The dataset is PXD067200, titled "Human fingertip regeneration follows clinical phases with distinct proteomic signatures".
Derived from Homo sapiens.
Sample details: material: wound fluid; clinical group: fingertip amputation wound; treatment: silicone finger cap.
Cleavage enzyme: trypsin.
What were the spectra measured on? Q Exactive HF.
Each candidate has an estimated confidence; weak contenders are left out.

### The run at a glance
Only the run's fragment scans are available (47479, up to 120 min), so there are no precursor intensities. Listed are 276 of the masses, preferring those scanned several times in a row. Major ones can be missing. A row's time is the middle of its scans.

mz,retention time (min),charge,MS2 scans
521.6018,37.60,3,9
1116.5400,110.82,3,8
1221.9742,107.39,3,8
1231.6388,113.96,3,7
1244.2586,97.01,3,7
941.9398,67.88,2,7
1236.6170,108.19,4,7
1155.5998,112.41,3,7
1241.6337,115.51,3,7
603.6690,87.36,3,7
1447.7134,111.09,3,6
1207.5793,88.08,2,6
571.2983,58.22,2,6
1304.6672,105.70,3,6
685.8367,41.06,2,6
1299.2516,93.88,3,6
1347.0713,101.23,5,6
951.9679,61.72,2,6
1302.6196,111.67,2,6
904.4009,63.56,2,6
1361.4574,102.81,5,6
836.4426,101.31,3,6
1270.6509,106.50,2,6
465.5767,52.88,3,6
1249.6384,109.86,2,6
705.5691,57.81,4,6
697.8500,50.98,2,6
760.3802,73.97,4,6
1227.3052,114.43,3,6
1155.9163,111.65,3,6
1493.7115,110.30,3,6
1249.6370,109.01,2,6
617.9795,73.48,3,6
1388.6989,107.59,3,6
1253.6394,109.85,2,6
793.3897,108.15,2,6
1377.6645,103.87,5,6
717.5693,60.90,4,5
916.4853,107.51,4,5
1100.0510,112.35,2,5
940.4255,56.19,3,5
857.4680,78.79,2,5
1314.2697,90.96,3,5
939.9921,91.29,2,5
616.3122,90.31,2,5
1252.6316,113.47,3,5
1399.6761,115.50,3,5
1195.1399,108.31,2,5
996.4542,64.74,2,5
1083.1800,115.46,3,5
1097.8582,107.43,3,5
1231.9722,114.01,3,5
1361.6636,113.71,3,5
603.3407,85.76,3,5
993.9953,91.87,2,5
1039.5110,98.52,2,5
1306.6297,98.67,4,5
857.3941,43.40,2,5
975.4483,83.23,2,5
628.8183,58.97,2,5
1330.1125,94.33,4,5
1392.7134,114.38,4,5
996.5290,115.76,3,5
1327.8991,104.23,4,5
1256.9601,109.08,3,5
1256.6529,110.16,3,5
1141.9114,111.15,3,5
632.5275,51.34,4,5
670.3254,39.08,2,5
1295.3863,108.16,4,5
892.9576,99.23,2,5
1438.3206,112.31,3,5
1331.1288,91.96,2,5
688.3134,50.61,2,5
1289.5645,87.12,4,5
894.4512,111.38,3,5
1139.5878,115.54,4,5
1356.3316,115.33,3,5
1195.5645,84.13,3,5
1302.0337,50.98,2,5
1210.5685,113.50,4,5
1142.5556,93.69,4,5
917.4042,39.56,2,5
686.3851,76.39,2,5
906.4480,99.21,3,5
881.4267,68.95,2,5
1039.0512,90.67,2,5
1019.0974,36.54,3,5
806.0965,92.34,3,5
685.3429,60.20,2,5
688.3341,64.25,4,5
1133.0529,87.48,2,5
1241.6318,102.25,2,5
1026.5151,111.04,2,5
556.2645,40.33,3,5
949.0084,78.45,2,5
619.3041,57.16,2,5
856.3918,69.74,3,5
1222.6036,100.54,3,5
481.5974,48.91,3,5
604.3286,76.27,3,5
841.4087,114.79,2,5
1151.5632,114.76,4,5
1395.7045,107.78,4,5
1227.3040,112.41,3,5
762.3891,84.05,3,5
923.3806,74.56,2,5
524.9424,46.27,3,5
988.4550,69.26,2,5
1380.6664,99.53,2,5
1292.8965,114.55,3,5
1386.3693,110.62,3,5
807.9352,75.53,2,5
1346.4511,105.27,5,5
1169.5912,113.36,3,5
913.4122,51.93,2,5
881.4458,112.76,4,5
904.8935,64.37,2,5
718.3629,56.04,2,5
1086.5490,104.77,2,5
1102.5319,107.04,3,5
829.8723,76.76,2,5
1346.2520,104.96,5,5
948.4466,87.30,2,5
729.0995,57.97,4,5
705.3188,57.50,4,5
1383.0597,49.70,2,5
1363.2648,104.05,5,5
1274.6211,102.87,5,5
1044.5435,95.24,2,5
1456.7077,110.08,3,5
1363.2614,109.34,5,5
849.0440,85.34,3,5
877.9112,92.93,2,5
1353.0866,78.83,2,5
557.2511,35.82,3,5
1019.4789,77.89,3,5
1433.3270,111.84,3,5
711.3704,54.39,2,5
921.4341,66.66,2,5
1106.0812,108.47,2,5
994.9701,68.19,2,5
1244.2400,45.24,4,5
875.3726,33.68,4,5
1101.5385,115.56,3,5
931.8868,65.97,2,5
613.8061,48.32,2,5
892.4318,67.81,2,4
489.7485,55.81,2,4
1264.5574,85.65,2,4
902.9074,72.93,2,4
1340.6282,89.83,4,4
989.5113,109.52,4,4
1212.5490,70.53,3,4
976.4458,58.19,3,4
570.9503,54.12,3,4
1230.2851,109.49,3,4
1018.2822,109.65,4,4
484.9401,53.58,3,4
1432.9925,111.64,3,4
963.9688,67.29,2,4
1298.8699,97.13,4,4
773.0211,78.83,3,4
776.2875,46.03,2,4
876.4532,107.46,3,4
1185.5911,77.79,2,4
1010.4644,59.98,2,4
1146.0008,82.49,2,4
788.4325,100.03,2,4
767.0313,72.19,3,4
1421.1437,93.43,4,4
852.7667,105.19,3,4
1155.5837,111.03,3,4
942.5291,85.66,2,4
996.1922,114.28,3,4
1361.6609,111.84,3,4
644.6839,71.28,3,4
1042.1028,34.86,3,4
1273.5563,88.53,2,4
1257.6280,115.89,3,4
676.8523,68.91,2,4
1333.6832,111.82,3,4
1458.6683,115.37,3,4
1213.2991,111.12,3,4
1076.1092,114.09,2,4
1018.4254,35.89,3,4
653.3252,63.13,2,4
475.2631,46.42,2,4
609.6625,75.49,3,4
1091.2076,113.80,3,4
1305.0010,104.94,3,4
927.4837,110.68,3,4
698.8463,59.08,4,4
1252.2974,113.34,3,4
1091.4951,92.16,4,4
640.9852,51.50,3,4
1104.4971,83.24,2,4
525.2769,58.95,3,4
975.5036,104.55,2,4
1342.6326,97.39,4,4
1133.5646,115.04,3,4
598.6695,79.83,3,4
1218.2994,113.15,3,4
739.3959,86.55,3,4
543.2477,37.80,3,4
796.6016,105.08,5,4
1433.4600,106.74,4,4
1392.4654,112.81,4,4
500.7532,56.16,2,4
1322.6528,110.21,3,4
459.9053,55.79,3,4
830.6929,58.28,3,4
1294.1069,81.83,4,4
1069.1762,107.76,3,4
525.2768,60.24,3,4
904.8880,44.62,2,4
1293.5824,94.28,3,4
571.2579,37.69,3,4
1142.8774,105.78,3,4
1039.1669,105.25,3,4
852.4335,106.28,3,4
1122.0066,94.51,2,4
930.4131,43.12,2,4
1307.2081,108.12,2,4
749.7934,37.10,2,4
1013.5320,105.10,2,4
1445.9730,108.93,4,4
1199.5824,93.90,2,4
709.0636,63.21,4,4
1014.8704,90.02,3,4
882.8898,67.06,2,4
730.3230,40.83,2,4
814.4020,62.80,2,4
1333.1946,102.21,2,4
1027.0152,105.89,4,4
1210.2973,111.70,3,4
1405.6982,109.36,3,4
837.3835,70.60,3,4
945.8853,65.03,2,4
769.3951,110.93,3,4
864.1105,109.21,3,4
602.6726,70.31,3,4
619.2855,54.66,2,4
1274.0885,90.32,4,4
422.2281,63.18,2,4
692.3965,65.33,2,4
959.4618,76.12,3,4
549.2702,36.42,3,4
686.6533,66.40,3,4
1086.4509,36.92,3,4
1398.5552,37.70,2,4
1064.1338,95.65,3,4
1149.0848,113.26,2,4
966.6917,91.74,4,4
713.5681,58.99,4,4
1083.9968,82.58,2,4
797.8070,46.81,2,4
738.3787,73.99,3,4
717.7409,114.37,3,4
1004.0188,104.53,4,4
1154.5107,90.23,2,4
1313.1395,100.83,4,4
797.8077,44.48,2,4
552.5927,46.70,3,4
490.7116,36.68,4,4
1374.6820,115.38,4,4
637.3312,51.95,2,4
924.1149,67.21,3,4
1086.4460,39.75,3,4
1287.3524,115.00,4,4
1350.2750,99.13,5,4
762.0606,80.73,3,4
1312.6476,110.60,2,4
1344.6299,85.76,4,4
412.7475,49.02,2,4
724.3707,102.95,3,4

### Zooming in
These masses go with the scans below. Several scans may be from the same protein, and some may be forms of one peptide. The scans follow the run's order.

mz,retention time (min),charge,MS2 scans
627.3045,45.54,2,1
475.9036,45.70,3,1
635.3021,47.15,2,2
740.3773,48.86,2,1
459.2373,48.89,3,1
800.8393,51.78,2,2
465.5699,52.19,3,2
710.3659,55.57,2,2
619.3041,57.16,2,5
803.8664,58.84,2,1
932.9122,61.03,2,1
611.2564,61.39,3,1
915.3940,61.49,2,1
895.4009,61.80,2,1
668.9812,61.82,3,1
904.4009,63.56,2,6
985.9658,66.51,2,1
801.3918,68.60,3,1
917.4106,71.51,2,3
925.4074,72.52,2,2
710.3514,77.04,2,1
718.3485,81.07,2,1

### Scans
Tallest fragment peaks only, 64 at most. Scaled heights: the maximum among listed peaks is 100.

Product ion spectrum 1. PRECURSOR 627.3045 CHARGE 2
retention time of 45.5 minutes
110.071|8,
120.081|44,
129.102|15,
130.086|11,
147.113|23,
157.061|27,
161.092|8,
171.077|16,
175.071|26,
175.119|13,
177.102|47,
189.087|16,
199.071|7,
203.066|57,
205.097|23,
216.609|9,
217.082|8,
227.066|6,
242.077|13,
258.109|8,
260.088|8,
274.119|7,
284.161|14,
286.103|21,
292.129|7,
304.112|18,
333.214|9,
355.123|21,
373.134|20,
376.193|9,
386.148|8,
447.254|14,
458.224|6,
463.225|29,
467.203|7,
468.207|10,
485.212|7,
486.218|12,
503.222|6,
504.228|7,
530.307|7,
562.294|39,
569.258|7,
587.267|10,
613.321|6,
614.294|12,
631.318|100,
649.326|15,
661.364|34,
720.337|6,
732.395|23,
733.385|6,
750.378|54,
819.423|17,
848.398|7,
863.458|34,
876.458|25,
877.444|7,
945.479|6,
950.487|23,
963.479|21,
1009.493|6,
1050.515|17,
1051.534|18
Leading candidate: SDTSLTW[+15.9949]NSVK
Probability correct: 0.90
Protein: Lactotransferrin (LTF, P02788)
Fragment matches:
* 129.102 = y1-H2O
* 130.086 = y1-NH3
* 147.113 = y1
* 161.092 = int. TS-CO
* 171.077 = int. TS-H2O
* 175.071 = a2
* 189.087 = int. TS
* 199.071 = int. DT-H2O
* 203.066 = b2
* 217.082 = int. DT
* 286.103 = b3-H2O
* 304.112 = b3
* 333.214 = y3
* 373.134 = b4-H2O
* 447.254 = y4
* 486.218 = b5-H2O
* 503.222 = int. W[+15.9949]NSV
* 504.228 = b5
* 587.267 = b6-H2O
* 631.318 = y5-H2O
* 649.326 = y5
* 750.378 = y6
* 863.458 = y7
* 950.487 = y8
* 1051.534 = y9

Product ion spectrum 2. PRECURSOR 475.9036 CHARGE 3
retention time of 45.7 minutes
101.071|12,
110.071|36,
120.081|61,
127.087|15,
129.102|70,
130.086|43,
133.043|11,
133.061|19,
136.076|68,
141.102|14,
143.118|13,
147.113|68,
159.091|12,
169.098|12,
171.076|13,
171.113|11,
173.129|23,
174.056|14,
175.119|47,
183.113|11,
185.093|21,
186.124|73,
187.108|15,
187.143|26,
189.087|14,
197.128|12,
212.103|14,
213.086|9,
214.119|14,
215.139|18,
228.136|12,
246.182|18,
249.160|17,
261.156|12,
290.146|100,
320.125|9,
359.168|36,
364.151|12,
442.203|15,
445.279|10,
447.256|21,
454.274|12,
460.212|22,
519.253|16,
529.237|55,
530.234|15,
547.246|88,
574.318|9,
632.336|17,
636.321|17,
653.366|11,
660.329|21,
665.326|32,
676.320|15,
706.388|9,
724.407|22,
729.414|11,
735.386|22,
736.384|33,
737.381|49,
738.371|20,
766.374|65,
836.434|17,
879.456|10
Leading candidate: RSDTSLTW[+31.9898]NSVK
Probability correct: 0.90
Protein: Lactotransferrin (LTF, P02788)
Fragment matches:
* 129.102 = y1-H2O
* 130.086 = y1-NH3
* 147.113 = y1
* 159.091 = Imm-W
* 246.182 = y2
* 359.168 = b3
* 442.203 = b4-H2O
* 447.256 = y4
* 460.212 = b4
* 519.253 = a5
* 529.237 = b5-H2O
* 547.246 = b5
* 632.336 = a6
* 660.329 = b6
* 665.326 = y5
* 766.374 = y6
* 879.456 = y7

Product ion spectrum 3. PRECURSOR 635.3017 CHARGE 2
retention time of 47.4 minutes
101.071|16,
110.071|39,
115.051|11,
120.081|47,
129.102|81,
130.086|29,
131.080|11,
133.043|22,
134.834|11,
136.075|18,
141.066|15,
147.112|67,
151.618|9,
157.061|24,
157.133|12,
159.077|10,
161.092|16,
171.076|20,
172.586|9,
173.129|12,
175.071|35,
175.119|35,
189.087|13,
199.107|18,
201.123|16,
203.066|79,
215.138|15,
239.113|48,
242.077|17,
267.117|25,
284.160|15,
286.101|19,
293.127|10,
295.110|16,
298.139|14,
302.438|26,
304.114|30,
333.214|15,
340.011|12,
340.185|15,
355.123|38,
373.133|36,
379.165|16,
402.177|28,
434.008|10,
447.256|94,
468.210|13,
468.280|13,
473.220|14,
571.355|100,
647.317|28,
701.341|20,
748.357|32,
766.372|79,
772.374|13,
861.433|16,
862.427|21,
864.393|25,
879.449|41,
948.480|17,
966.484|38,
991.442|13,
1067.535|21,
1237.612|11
Against scan 2, this peptide measures about 156.10 Da lighter. Shared peaks include that scan's y1, y4, y6 and y7. Moved by the same mass: that scan's b3 to 203.066 (b2 here), b4 to 304.114 (b3 here).
Leading candidate: SDTSLTW[+31.9898]NSVK
Probability correct: 0.90
Protein: Lactotransferrin (LTF, P02788)
Fragment matches:
* 129.102 = y1-H2O
* 130.086 = y1-NH3
* 147.112 = y1
* 161.092 = int. TS-CO
* 171.076 = int. TS-H2O
* 173.129 = int. SL-CO
* 175.071 = a2
* 189.087 = int. TS
* 201.123 = int. SL
* 203.066 = b2
* 215.138 = int. LT
* 286.101 = b3-H2O
* 304.114 = b3
* 333.214 = y3
* 373.133 = b4-H2O
* 447.256 = y4
* 647.317 = y5-H2O
* 748.357 = y6-H2O
* 766.372 = y6
* 861.433 = y7-H2O
* 862.427 = y7-NH3
* 879.449 = y7
* 948.480 = y8-H2O
* 966.484 = y8
* 1067.535 = y9

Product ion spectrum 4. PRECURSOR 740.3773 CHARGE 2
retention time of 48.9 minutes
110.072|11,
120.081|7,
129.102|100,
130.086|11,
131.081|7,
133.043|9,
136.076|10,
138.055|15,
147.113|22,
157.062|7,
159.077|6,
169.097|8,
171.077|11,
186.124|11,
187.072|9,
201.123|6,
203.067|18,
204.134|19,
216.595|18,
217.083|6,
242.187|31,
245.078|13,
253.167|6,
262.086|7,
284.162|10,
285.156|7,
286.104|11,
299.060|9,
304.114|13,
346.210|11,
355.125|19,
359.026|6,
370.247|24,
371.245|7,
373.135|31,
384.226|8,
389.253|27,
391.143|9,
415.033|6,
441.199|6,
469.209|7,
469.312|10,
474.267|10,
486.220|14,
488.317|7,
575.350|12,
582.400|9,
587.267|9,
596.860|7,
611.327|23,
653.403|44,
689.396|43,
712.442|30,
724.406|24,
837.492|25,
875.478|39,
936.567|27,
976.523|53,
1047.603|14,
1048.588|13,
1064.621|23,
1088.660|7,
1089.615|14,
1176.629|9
Against scan 3, this peptide measures about 210.15 Da heavier. The peaks in common include scan 3's b2, b3 and y1. Shifted by that mass: that scan's y6 to 976.523 (y8 here), y7 to 1089.615 (y9 here), y8 to 1176.629 (y10 here).
Leading candidate: SDTSLTWNSVK[+57.0215]GK
Probability correct: 0.90
Protein: Lactotransferrin (LTF, P02788)
Fragment matches:
* 129.102 = y1-H2O
* 130.086 = y1-NH3
* 147.113 = y1
* 186.124 = y2-H2O
* 203.067 = b2
* 204.134 = y2
* 286.104 = b3-H2O
* 304.114 = b3
* 373.135 = b4-H2O
* 389.253 = y3
* 391.143 = b4
* 486.220 = b5-H2O
* 488.317 = y4
* 575.350 = y5
* 587.267 = b6-H2O
* 689.396 = y6
* 875.478 = y7
* 976.523 = y8
* 1089.615 = y9
* 1176.629 = y10

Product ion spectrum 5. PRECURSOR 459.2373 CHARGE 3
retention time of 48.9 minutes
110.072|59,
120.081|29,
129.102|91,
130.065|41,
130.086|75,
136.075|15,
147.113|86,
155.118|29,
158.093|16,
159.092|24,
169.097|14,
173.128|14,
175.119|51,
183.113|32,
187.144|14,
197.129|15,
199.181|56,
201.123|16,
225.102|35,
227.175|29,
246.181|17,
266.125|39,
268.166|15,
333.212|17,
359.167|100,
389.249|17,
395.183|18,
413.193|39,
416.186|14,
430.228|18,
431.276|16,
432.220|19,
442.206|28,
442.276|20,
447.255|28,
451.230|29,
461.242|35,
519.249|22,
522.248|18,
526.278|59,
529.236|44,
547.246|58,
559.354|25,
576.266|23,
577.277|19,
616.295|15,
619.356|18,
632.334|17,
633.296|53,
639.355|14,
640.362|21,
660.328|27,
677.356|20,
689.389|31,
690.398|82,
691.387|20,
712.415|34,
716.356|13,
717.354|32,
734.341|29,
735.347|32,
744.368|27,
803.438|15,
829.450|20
Relative to scan 2, this peptide measures about 50.00 Da lighter. The peaks in common include scan 2's b3, b5, b6, y1, y2 and y4. Shifted by that mass: scan 2's y7 to 829.450.
Leading candidate: RSDTSLT[-18.0106]WNSVK
Probability correct: 0.85
Could also be: something else, 0.15
Protein: Lactotransferrin (LTF, P02788)
Fragment matches:
* 129.102 = y1-H2O
* 130.086 = y1-NH3
* 147.113 = y1
* 159.092 = Imm-W
* 246.181 = y2
* 333.212 = y3
* 359.167 = b3
* 430.228 = y4-NH3
* 442.206 = b4-H2O
* 447.255 = y4
* 519.249 = a5
* 522.248 = b9²⁺
* 529.236 = b5-H2O
* 547.246 = b5
* 632.334 = a6
* 660.328 = b6
* 829.450 = y7

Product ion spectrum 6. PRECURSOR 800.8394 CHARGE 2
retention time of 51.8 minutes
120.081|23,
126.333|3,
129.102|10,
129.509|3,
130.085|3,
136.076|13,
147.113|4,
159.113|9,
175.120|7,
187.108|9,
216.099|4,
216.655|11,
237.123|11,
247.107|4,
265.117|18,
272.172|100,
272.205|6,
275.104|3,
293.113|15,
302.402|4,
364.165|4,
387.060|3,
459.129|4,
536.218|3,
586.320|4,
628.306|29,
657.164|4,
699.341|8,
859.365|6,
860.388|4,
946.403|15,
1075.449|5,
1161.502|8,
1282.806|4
Leading candidate: EYFSQSC[+57.0215]APGSDPR
Probability correct: 0.99
Protein: Lactotransferrin (LTF, P02788)
Fragment matches:
* 120.081 = Imm-F
* 136.076 = Imm-Y
* 175.120 = y1
* 216.099 = int. SQ
* 265.117 = a2
* 272.172 = y2
* 275.104 = b2-H2O
* 293.113 = b2
* 628.306 = y6
* 699.341 = y7
* 859.365 = y8
* 946.403 = y9
* 1161.502 = y11

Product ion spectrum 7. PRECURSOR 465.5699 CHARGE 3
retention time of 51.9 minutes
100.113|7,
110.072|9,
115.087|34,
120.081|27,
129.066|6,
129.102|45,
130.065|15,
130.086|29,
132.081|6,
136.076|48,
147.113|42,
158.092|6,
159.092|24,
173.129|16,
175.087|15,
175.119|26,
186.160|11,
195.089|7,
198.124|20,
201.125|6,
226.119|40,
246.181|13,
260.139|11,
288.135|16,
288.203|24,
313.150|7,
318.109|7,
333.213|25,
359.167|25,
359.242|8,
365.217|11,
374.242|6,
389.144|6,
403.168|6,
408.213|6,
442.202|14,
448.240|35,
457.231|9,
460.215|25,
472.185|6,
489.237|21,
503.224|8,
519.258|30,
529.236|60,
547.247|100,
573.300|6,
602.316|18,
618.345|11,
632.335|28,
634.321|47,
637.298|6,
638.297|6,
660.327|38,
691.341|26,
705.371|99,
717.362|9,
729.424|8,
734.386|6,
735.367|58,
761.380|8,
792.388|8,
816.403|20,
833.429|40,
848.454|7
Relative to scan 5, this peptide measures about 19.00 Da heavier. The peaks in common include scan 5's b3, b5, b6, y1, y2 and y3. Moved by the same mass: that scan's y7 to 848.454.
Leading candidate: RSDTSLTWN[+0.9840]SVK
Probability correct: 0.99
Protein: Lactotransferrin (LTF, P02788)
Fragment matches:
* 129.102 = y1-H2O
* 130.086 = y1-NH3
* 147.113 = y1
* 159.092 = Imm-W
* 173.129 = int. SL-CO
* 201.125 = int. SL
* 246.181 = y2
* 260.139 = int. TW-CO
* 288.135 = int. TW
* 333.213 = y3
* 359.167 = b3
* 389.144 = int. WN[+0.9840]S
* 442.202 = b4-H2O
* 448.240 = y4
* 460.215 = b4
* 529.236 = b5-H2O
* 547.247 = b5
* 632.335 = a6
* 634.321 = y5
* 660.327 = b6
* 717.362 = y6-H2O
* 735.367 = y6
* 761.380 = b7
* 848.454 = y7

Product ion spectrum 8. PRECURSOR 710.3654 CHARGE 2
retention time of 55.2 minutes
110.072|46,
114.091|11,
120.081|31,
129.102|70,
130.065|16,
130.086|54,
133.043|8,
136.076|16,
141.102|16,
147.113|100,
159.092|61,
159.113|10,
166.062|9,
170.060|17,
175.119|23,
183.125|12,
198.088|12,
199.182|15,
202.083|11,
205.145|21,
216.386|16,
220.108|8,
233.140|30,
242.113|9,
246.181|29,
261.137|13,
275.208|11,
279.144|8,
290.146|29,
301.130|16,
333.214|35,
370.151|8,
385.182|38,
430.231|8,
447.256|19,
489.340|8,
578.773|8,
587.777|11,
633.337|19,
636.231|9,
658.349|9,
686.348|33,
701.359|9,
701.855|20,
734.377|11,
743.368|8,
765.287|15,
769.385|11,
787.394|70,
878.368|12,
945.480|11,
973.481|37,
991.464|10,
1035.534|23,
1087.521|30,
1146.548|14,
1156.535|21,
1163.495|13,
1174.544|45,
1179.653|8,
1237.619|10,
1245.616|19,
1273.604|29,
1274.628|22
Against scan 2, this peptide measures about 5.97 Da lighter. The peaks in common include that scan's y1, y2 and y4.
Leading candidate: [+26.0157]-RSDTSLTWNSVK
Probability correct: 0.85
Could also be: something else, 0.15
Protein: Lactotransferrin (LTF, P02788)
Fragment matches:
* 129.102 = y1-H2O
* 130.086 = y1-NH3
* 147.113 = y1
* 159.092 = Imm-W
* 183.125 = b1
* 202.083 = int. NS
* 246.181 = y2
* 301.130 = int. WN
* 333.214 = y3
* 385.182 = b3
* 430.231 = y4-NH3
* 447.256 = y4
* 578.773 = b10-H2O²⁺
* 587.777 = b10²⁺
* 633.337 = y5
* 658.349 = a6
* 686.348 = b6
* 701.359 = precursor-H2O²⁺
* 701.855 = precursor-NH3²⁺
* 734.377 = y6
* 769.385 = b7-H2O
* 787.394 = b7
* 945.480 = a8
* 973.481 = b8
* 1035.534 = y9
* 1087.521 = b9
* 1146.548 = a10
* 1156.535 = b10-H2O
* 1174.544 = b10
* 1237.619 = y11
* 1245.616 = a11
* 1273.604 = b11

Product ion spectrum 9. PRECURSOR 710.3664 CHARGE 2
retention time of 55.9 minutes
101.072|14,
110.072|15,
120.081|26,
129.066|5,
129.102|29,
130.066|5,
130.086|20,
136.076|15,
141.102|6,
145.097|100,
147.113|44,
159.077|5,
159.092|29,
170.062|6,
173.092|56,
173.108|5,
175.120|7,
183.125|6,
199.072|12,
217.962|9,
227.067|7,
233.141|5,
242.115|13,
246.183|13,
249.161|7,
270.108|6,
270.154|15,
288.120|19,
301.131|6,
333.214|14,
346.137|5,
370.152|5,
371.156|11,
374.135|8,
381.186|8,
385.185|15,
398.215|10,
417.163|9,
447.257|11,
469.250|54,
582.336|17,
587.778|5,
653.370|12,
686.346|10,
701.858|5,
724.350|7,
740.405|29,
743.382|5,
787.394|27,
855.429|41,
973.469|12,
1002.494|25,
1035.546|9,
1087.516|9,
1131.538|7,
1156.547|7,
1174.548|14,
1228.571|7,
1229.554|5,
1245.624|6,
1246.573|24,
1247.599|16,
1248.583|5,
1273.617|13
The same precursor as scan 8. Recurring here: scan 8's b10, b10²⁺, b11, y1, y2, y3, y4 and y9.
Leading candidate: [+26.0157]-RSDTSLTWNSVK
Probability correct: 0.80
Could also be: something else, 0.20
Protein: Lactotransferrin (LTF, P02788), if the peptide is right
Fragment matches:
* 129.102 = y1-H2O
* 130.086 = y1-NH3
* 147.113 = y1
* 159.092 = Imm-W
* 183.125 = b1
* 246.183 = y2
* 270.154 = b2
* 333.214 = y3
* 385.185 = b3
* 447.257 = y4
* 587.778 = b10²⁺
* 686.346 = b6
* 701.858 = precursor-NH3²⁺
* 787.394 = b7
* 973.469 = b8
* 1035.546 = y9
* 1087.516 = b9
* 1156.547 = b10-H2O
* 1174.548 = b10
* 1245.624 = a11
* 1273.617 = b11

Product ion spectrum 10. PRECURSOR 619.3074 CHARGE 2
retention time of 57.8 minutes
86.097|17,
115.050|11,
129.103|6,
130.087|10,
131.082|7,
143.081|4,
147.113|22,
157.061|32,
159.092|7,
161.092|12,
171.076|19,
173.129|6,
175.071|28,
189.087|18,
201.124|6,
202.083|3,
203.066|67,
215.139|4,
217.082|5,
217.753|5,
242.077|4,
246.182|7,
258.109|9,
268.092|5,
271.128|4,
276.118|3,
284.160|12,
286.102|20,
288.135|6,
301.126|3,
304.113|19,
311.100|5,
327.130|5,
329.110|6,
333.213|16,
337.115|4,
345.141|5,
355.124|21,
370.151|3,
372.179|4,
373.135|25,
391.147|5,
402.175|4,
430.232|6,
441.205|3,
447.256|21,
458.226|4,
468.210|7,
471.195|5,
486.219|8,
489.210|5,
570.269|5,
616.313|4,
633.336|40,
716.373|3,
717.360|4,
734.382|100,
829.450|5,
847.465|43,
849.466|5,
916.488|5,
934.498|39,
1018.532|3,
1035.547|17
Compared with scan 1, this peptide measures about 15.99 Da lighter. Recurring here: that scan's b2, b3, y1, y3 and y4. Shifted by that mass: that scan's y5 to 633.336, y6 to 734.382, y7 to 847.465, y8 to 934.498, y9 to 1035.547.
Leading candidate: SDTSLTWNSVK
Probability correct: 0.99
Protein: Lactotransferrin (LTF, P02788)
Fragment matches:
* 86.097 = Imm-L/I
* 129.103 = y1-H2O
* 130.087 = y1-NH3
* 147.113 = y1
* 159.092 = Imm-W
* 161.092 = int. TS-CO
* 171.076 = int. TS-H2O
* 173.129 = int. SL-CO
* 175.071 = a2
* 189.087 = int. TS
* 201.124 = int. SL
* 202.083 = int. NS
* 203.066 = b2
* 215.139 = int. LT
* 217.082 = int. DT
* 246.182 = y2
* 276.118 = a3
* 286.102 = b3-H2O
* 288.135 = int. TW
* 304.113 = b3
* 333.213 = y3
* 373.135 = b4-H2O
* 391.147 = b4
* 402.175 = int. TWN
* 430.232 = y4-NH3
* 447.256 = y4
* 486.219 = b5-H2O
* 489.210 = int. TWNS
* 616.313 = y5-NH3
* 633.336 = y5
* 716.373 = y6-H2O
* 717.360 = y6-NH3
* 734.382 = y6
* 829.450 = y7-H2O
* 847.465 = y7
* 916.488 = y8-H2O
* 934.498 = y8
* 1035.547 = y9

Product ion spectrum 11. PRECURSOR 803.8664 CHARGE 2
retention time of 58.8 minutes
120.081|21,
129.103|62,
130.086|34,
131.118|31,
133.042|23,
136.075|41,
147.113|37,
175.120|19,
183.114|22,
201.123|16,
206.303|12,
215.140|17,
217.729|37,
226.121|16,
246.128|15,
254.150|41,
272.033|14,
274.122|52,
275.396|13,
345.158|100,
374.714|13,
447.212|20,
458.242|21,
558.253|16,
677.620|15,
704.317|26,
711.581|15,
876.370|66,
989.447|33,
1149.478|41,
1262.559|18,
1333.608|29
Leading candidate: LC[+57.0215]ALC[+57.0215]IGDEQGENK
Probability correct: 0.99
Protein: Lactotransferrin (LTF, P02788)
Fragment matches:
* 129.103 = y1-H2O
* 130.086 = y1-NH3
* 133.042 = Imm-C(cam)
* 147.113 = y1
* 246.128 = a2
* 274.122 = b2
* 345.158 = b3
* 447.212 = y4
* 458.242 = b4
* 558.253 = y5-NH3
* 704.317 = y6
* 876.370 = y8
* 989.447 = y9
* 1149.478 = y10
* 1262.559 = y11
* 1333.608 = y12

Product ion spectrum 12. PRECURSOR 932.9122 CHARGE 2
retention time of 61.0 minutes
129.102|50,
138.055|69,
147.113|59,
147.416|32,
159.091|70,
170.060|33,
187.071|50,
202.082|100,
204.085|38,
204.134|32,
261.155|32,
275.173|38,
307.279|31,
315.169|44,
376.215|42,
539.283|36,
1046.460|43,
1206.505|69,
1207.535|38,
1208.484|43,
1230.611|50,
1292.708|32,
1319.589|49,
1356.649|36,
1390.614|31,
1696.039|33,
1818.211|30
Leading candidate: SNLC[+57.0215]ALC[+57.0215]IGDE[+57.0215]QGENK
Probability correct: 0.25
Could also be: SNLC[+57.0215]ALC[+57.0215]IGD[+57.0215]EQGENK, 0.25; SNLC[+57.0215]ALC[+57.0215]IGDEQGE[+57.0215]NK, 0.20; something else, 0.30
The doubt is over which residue is modified.
Protein: Lactotransferrin (LTF, P02788), if the peptide is right
Fragment matches for the leading candidate:
* 129.102 = y1-H2O
* 147.113 = y1
* 202.082 = b2
* 261.155 = y2
* 315.169 = b3
* 1206.505 = y10
* 1319.589 = y11
* 1390.614 = y12

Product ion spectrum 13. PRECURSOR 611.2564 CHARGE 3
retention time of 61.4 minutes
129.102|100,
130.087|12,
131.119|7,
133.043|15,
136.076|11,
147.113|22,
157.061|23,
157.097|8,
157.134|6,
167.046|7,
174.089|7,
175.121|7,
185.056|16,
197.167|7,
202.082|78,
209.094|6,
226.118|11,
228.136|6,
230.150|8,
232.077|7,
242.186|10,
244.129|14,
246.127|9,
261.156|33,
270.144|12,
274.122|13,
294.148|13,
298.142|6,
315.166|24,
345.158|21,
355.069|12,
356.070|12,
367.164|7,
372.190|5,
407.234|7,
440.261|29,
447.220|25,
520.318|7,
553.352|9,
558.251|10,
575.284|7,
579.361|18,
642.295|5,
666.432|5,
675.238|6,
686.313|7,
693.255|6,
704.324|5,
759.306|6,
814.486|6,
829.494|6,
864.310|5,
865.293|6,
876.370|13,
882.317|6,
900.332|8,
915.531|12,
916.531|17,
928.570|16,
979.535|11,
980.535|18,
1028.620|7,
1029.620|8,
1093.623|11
Against scan 11, this peptide measures about 225.03 Da heavier. Recurring here: that scan's y1, y4 and y6.
Leading candidate: SNLC[+57.0215]ALC[+57.0215]IGDEQGENK, carrying an aluminium ion in place of three protons (+23.958 Da) at an undetermined site
Probability correct: 0.90
Protein: Lactotransferrin (LTF, P02788)
Fragment matches:
* 129.102 = y1-H2O
* 130.087 = y1-NH3
* 133.043 = Imm-C(cam)
* 147.113 = y1
* 174.089 = a2
* 185.056 = b2-NH3
* 202.082 = b2
* 244.129 = y2-NH3
* 261.156 = y2
* 298.142 = b3-NH3
* 315.166 = b3
* 345.158 = int. LC[+57.0215]A
* 372.190 = y3-H2O
* 447.220 = y4
* 558.251 = y5-NH3
* 575.284 = y5
* 642.295 = b6-NH3
* 686.313 = y6-H2O
* 704.324 = y6
* 759.306 = y13²⁺
* 882.317 = y8-H2O
* 900.332 = y8

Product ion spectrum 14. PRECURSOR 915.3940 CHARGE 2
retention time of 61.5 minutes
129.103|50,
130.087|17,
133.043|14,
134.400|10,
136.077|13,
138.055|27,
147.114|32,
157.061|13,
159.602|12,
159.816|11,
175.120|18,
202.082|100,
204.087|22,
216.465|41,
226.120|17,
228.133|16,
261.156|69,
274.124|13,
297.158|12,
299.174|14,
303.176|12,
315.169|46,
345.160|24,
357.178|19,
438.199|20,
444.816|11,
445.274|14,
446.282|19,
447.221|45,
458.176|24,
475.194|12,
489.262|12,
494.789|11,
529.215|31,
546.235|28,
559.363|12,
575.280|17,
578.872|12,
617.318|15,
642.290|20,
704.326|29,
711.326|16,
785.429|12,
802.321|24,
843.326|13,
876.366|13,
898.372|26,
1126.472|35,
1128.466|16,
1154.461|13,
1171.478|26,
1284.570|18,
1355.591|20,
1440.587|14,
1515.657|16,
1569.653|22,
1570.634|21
Relative to scan 13, this peptide measures about 1.97 Da lighter. The peaks in common include that scan's b2, b3, y1, y2, y4, y5 and y6.
Leading candidate: SNLC[+57.0215]ALC[+57.0215]IGDEQGENK + a sodium ion in place of a proton (+21.982 Da) (site open)
Probability correct: 0.90
Protein: Lactotransferrin (LTF, P02788)
Fragment matches:
* 129.103 = y1-H2O
* 130.087 = y1-NH3
* 133.043 = Imm-C(cam)
* 147.114 = y1
* 202.082 = b2
* 228.133 = int. NL
* 261.156 = y2
* 274.124 = int. LC[+57.0215]
* 297.158 = b3-H2O
* 315.169 = b3
* 345.160 = int. LC[+57.0215]A
* 447.221 = y4
* 458.176 = b4-NH3
* 475.194 = b4
* 529.215 = b5-NH3
* 546.235 = b5
* 575.280 = y5
* 642.290 = b6-NH3
* 704.326 = y6
* 802.321 = b7-NH3
* 1126.472 = b10
* 1154.461 = y10-NH3
* 1171.478 = y10
* 1284.570 = y11
* 1355.591 = y12
* 1440.587 = b13
* 1569.653 = b14

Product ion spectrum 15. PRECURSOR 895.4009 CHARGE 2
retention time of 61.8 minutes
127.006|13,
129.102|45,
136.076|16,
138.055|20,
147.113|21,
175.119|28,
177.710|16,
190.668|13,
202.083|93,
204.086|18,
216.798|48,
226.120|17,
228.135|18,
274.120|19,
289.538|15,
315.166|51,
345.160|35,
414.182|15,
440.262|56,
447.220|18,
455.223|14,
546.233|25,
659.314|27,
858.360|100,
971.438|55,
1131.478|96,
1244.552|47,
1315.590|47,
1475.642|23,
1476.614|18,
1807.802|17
Against scan 14, this peptide measures about 39.99 Da lighter. Shared peaks include scan 14's b2, b3, b5, y1 and y4. Moved by the same mass: that scan's y10 to 1131.478, y12 to 1315.590.
Leading candidate: SNLC[+57.0215]ALC[+57.0215]IGD[-18.0106]EQGENK
Probability correct: 0.65
Could also be: SNLC[+57.0215]ALC[+57.0215]IGDE[-18.0106]QGENK, 0.20; something else, 0.15
The doubt is over which residue is modified.
Protein: Lactotransferrin (LTF, P02788)
Fragment matches for the leading candidate:
* 129.102 = y1-H2O
* 147.113 = y1
* 202.083 = b2
* 228.135 = int. NL
* 274.120 = int. LC[+57.0215]
* 315.166 = b3
* 345.160 = int. LC[+57.0215]A
* 447.220 = y4
* 546.233 = b5
* 659.314 = b6
* 858.360 = y8
* 971.438 = y9
* 1131.478 = y10
* 1244.552 = y11
* 1315.590 = y12
* 1475.642 = y13

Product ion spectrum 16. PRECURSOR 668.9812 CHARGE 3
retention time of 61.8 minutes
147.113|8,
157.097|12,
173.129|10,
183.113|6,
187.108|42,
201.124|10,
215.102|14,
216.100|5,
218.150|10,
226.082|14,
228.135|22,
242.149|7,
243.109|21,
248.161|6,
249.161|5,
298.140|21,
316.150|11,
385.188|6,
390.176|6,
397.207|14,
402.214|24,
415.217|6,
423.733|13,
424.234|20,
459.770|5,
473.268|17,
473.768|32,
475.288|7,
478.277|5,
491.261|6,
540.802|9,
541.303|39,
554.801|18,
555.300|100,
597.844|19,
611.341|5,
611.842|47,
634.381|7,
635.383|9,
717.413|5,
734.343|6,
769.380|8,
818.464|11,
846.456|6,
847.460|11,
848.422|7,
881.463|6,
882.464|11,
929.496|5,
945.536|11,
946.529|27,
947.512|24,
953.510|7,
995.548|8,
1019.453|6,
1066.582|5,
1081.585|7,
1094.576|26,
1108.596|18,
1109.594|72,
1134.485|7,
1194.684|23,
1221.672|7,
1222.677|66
Leading candidate: DVTVLQNTDGNNNEAW[+15.9949]AK
Probability correct: 0.75
Could also be: something else, 0.25
Protein: Lactotransferrin (LTF, P02788), if the peptide is right
Fragment matches:
* 147.113 = y1
* 187.108 = a2
* 201.124 = y2-NH3
* 215.102 = b2
* 218.150 = y2
* 298.140 = b3-H2O
* 316.150 = b3
* 397.207 = b4-H2O
* 402.214 = y3-H2O
* 415.217 = b4
* 491.261 = y4
* 734.343 = y6
* 1019.453 = y9
* 1134.485 = y10

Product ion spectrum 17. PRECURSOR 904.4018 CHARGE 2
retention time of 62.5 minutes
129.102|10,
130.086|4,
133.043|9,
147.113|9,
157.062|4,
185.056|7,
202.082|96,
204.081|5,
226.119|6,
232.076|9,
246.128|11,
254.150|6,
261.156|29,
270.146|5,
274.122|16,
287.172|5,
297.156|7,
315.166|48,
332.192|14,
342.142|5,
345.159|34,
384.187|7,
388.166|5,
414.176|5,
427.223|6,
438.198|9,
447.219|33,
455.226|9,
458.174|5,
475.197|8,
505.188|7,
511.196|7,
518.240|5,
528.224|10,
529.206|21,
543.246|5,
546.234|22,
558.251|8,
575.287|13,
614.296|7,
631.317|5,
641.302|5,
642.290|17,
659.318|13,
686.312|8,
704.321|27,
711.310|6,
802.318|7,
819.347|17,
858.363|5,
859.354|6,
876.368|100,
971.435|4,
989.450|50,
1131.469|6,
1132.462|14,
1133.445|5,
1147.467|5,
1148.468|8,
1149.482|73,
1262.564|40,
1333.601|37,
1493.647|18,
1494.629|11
Relative to scan 14, the neutral mass is about 21.98 Da lighter. The peaks in common include scan 14's b2, b3, b4, b5, y1, y2, y4 and y6. Moved by the same mass: scan 14's y10 to 1149.482, y11 to 1262.564, y12 to 1333.601.
Leading candidate: SNLC[+57.0215]ALC[+57.0215]IGDEQGENK
Probability correct: 0.99
Protein: Lactotransferrin (LTF, P02788)
Fragment matches:
* 129.102 = y1-H2O
* 130.086 = y1-NH3
* 133.043 = Imm-C(cam)
* 147.113 = y1
* 185.056 = b2-NH3
* 202.082 = b2
* 204.081 = int. C[+57.0215]A-CO
* 232.076 = int. C[+57.0215]A
* 246.128 = int. LC[+57.0215]-CO
* 261.156 = y2
* 274.122 = int. LC[+57.0215]
* 287.172 = a3
* 297.156 = b3-H2O
* 315.166 = b3
* 345.159 = int. LC[+57.0215]A
* 388.166 = int. NLC[+57.0215]
* 447.219 = y4
* 458.174 = b4-NH3
* 475.197 = b4
* 505.188 = int. C[+57.0215]ALC[+57.0215]
* 518.240 = a5
* 528.224 = b5-H2O
* 529.206 = b5-NH3
* 546.234 = b5
* 558.251 = y5-NH3
* 641.302 = b6-H2O
* 642.290 = b6-NH3
* 659.318 = b6
* 686.312 = y6-H2O
* 704.321 = y6
* 802.318 = b7-NH3
* 819.347 = b7
* 858.363 = y8-H2O
* 876.368 = y8
* 971.435 = b9-H2O
* 989.450 = b9
* 1131.469 = y10-H2O
* 1132.462 = y10-NH3
* 1149.482 = y10
* 1262.564 = y11
* 1333.601 = y12
* 1493.647 = y13

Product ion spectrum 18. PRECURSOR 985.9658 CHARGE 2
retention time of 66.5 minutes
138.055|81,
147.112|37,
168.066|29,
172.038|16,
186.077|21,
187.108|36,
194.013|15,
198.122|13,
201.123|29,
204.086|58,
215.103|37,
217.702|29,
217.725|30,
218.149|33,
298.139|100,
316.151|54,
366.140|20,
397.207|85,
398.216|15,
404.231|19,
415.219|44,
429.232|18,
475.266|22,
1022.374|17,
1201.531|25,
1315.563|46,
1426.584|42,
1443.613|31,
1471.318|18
Leading candidate: DVTVLQNTD[-18.0106]GNNNEAWAK
Probability correct: 0.45
Could also be: DVTVLQNT[-18.0106]DGNNNEAWAK, 0.30; DVTVLQNTDGNNNE[-18.0106]AWAK, 0.15; something else, 0.10
The doubt is over which residue is modified.
Protein: Lactotransferrin (LTF, P02788)
Fragment matches for the leading candidate:
* 147.112 = y1
* 187.108 = a2
* 201.123 = y2-NH3
* 215.103 = b2
* 218.149 = y2
* 298.139 = b3-H2O
* 316.151 = b3
* 397.207 = b4-H2O
* 404.231 = y3
* 415.219 = b4
* 475.266 = y4
* 1201.531 = y11
* 1315.563 = y12
* 1426.584 = y13-NH3
* 1443.613 = y13

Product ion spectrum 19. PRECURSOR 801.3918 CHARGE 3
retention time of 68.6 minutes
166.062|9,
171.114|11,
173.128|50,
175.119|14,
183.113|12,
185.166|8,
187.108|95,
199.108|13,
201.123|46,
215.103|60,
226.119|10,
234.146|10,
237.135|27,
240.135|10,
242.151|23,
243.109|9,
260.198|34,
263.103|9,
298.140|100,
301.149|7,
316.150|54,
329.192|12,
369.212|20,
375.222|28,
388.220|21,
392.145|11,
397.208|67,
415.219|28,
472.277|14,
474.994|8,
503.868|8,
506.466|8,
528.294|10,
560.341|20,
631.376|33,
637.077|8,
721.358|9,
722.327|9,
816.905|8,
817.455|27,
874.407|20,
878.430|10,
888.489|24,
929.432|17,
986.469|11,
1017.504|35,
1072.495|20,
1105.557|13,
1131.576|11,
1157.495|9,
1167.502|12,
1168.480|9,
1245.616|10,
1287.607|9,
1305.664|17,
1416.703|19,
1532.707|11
Leading candidate: DVTVLQNTDGNNNEAWAK[+57.0215]DLK
Probability correct: 0.75
Could also be: something else, 0.25
Protein: Lactotransferrin (LTF, P02788), if the peptide is right
Fragment matches:
* 173.128 = int. VT-CO
* 183.113 = int. VT-H2O
* 187.108 = a2
* 201.123 = int. VT
* 215.103 = b2
* 242.151 = int. LQ
* 243.109 = int. QN
* 260.198 = y2
* 298.140 = b3-H2O
* 301.149 = int. K[+57.0215]D
* 316.150 = b3
* 375.222 = y3
* 397.208 = b4-H2O
* 415.219 = b4
* 528.294 = b5
* 560.341 = y4
* 631.376 = y5
* 817.455 = y6
* 888.489 = y7
* 929.432 = y16-NH3²⁺
* 986.469 = b9
* 1131.576 = y9
* 1245.616 = y10
* 1416.703 = y12

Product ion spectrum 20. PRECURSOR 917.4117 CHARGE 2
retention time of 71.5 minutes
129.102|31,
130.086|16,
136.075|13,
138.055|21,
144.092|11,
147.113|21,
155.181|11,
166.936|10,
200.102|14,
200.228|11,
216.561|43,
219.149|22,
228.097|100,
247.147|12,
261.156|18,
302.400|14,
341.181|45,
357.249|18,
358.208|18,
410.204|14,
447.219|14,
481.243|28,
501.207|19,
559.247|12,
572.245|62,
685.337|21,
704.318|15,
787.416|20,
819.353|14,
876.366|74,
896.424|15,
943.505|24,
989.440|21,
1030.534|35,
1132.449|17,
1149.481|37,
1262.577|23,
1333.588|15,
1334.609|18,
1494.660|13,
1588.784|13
Compared with scan 17, this peptide measures about 26.02 Da heavier. Shared peaks include scan 17's y1, y2, y4, y6, y8, y10, y11 and y12. Shifted by that mass: scan 17's b2 to 228.097, b3 to 341.181, b4 to 501.207, b5 to 572.245, b6 to 685.337.
Leading candidate: [+26.0157]-SNLC[+57.0215]ALC[+57.0215]IGDEQGENK
Probability correct: 0.90
Protein: Lactotransferrin (LTF, P02788)
Fragment matches:
* 129.102 = y1-H2O
* 130.086 = y1-NH3
* 147.113 = y1
* 200.102 = a2
* 228.097 = b2
* 261.156 = y2
* 341.181 = b3
* 447.219 = y4
* 501.207 = b4
* 572.245 = b5
* 685.337 = b6
* 704.318 = y6
* 819.353 = y7
* 876.366 = y8
* 989.440 = y9
* 1132.449 = y10-NH3
* 1149.481 = y10
* 1262.577 = y11
* 1333.588 = y12

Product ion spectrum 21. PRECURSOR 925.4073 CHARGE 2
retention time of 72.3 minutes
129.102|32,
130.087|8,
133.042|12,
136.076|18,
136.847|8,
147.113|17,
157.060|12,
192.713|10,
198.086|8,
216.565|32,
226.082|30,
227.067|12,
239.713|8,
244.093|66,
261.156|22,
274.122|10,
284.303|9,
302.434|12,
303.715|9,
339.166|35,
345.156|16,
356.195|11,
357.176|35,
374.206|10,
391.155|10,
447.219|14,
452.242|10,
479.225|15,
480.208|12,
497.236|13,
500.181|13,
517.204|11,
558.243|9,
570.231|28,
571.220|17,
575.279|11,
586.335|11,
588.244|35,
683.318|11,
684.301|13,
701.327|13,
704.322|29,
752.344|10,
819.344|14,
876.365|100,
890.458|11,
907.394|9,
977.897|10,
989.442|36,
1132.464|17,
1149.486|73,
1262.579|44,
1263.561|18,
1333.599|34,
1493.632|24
Leading candidate: [+42.0106]-SNLC[+57.0215]ALC[+57.0215]IGDEQGENK
Probability correct: 0.40
Could also be: something else, 0.60
Protein: Lactotransferrin (LTF, P02788), if the peptide is right
Fragment matches:
* 129.102 = y1-H2O
* 130.087 = y1-NH3
* 133.042 = Imm-C(cam)
* 147.113 = y1
* 226.082 = b2-H2O
* 227.067 = b2-NH3
* 244.093 = b2
* 261.156 = y2
* 274.122 = int. LC[+57.0215]
* 339.166 = b3-H2O
* 345.156 = int. LC[+57.0215]A
* 357.176 = b3
* 447.219 = y4
* 500.181 = b4-NH3
* 517.204 = b4
* 558.243 = y5-NH3
* 570.231 = b5-H2O
* 571.220 = b5-NH3
* 575.279 = y5
* 588.244 = b5
* 683.318 = b6-H2O
* 684.301 = b6-NH3
* 701.327 = b6
* 704.322 = y6
* 819.344 = y7
* 876.365 = y8
* 989.442 = y9
* 1132.464 = y10-NH3
* 1149.486 = y10
* 1262.579 = y11
* 1333.599 = y12
* 1493.632 = y13

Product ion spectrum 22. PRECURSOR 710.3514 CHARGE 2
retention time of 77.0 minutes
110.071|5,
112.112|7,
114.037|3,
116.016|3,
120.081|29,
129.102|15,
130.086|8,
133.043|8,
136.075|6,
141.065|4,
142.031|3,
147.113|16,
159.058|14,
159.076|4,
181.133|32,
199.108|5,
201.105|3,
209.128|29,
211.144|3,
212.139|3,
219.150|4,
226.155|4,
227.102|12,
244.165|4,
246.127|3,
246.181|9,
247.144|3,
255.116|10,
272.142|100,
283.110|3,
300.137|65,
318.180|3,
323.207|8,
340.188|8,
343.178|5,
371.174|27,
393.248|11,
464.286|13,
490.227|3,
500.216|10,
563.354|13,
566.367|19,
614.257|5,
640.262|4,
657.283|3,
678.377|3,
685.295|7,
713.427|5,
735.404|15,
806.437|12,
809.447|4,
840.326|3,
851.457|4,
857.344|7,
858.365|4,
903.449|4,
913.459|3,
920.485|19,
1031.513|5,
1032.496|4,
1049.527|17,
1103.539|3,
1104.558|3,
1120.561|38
Leading candidate: [+26.0157]-C[+57.0215]LAENAGDVAFVK
Probability correct: 0.85
Could also be: something else, 0.15
Protein: Lactotransferrin (LTF, P02788)
Fragment matches:
* 120.081 = Imm-F
* 129.102 = y1-H2O
* 130.086 = y1-NH3
* 133.043 = Imm-C(cam)
* 147.113 = y1
* 159.058 = a1
* 219.150 = int. FV-CO
* 246.181 = y2
* 247.144 = int. FV
* 272.142 = a2
* 300.137 = b2
* 318.180 = int. VAF
* 343.178 = a3
* 371.174 = b3
* 393.248 = y3
* 464.286 = y4
* 500.216 = b4
* 563.354 = y5
* 614.257 = b5
* 678.377 = y6
* 685.295 = b6
* 735.404 = y7
* 806.437 = y8
* 840.326 = b8-NH3
* 857.344 = b8
* 903.449 = y9-NH3
* 920.485 = y9
* 1031.513 = y10-H2O
* 1032.496 = y10-NH3
* 1049.527 = y10
* 1103.539 = y11-NH3
* 1120.561 = y11

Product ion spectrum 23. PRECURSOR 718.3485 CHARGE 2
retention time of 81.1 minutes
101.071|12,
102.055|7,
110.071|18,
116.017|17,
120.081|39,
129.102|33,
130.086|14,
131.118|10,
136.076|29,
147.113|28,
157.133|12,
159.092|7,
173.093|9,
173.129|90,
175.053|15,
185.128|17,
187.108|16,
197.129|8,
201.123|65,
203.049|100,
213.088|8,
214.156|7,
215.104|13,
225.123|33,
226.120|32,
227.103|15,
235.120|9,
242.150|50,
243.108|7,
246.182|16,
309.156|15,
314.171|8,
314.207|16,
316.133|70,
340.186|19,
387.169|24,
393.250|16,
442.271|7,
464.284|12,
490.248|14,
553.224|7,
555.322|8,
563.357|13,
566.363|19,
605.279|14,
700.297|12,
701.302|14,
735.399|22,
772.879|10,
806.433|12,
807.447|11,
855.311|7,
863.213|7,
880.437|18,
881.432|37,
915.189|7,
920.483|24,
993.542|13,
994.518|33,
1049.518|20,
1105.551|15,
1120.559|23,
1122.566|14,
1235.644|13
Against scan 22, this peptide measures about 15.99 Da heavier. Shared peaks include scan 22's y3, y4, y5, y7, y8, y9, y10 and y11. Shifted by that mass: that scan's b2 to 316.133, b3 to 387.169, b6 to 701.302.
Leading candidate: [+42.0106]-C[+57.0215]LAENAGDVAFVK
Probability correct: 0.90
Protein: Lactotransferrin (LTF, P02788)
Fragment matches:
* 102.055 = Imm-E
* 120.081 = Imm-F
* 129.102 = y1-H2O
* 130.086 = y1-NH3
* 147.113 = y1
* 175.053 = a1
* 203.049 = b1
* 243.108 = int. NAG
* 246.182 = y2
* 314.171 = int. LAE
* 316.133 = b2
* 387.169 = b3
* 393.250 = y3
* 464.284 = y4
* 563.357 = y5
* 701.302 = b6
* 735.399 = y7
* 806.433 = y8
* 920.483 = y9
* 1049.518 = y10
* 1120.559 = y11

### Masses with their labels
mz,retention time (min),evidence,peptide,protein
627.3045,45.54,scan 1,SDTSLTW[+15.9949]NSVK,LTF
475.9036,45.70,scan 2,RSDTSLTW[+31.9898]NSVK,LTF
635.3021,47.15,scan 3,SDTSLTW[+31.9898]NSVK,LTF
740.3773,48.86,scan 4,SDTSLTWNSVK[+57.0215]GK,LTF
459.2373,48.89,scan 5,RSDTSLT[-18.0106]WNSVK,LTF
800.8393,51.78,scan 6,EYFSQSC[+57.0215]APGSDPR,LTF
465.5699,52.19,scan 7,RSDTSLTWN[+0.9840]SVK,LTF
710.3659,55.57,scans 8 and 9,[+26.0157]-RSDTSLTWNSVK,LTF
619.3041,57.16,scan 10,SDTSLTWNSVK,LTF
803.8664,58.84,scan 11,LC[+57.0215]ALC[+57.0215]IGDEQGENK,LTF
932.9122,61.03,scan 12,SNLC[+57.0215]ALC[+57.0215]IGDE[+57.0215]QGENK (only a guess),"LTF, if the peptide is right"
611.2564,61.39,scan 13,SNLC[+57.0215]ALC[+57.0215]IGDEQGENK with an aluminium ion in place of three protons (+23.958 Da) (unlocalised),LTF
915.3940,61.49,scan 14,SNLC[+57.0215]ALC[+57.0215]IGDEQGENK + a sodium ion in place of a proton (+21.982 Da) (site open),LTF
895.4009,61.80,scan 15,SNLC[+57.0215]ALC[+57.0215]IGD[-18.0106]EQGENK (site uncertain),LTF
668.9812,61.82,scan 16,DVTVLQNTDGNNNEAW[+15.9949]AK (uncertain),"LTF, if the peptide is right"
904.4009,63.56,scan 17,SNLC[+57.0215]ALC[+57.0215]IGDEQGENK,LTF
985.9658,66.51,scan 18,DVTVLQNTD[-18.0106]GNNNEAWAK (site uncertain),LTF
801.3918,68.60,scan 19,DVTVLQNTDGNNNEAWAK[+57.0215]DLK (uncertain),"LTF, if the peptide is right"
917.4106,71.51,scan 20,[+26.0157]-SNLC[+57.0215]ALC[+57.0215]IGDEQGENK,LTF
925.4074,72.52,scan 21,[+42.0106]-SNLC[+57.0215]ALC[+57.0215]IGDEQGENK (only a guess),"LTF, if the peptide is right"
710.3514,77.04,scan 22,[+26.0157]-C[+57.0215]LAENAGDVAFVK,LTF
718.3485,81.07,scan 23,[+42.0106]-C[+57.0215]LAENAGDVAFVK,LTF

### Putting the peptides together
- Scans 1, 2, 3, 4, 5, 6, 7, 8, 10, 11, 13, 14, 15, 17, 18, 20, 22 and 23: 8 peptides of Lactotransferrin (LTF, P02788). These scans cover residues 462-475, 506-535 and 553-583 of its 710 residues. Scans 9, 12, 16, 19 and 21 may belong here too.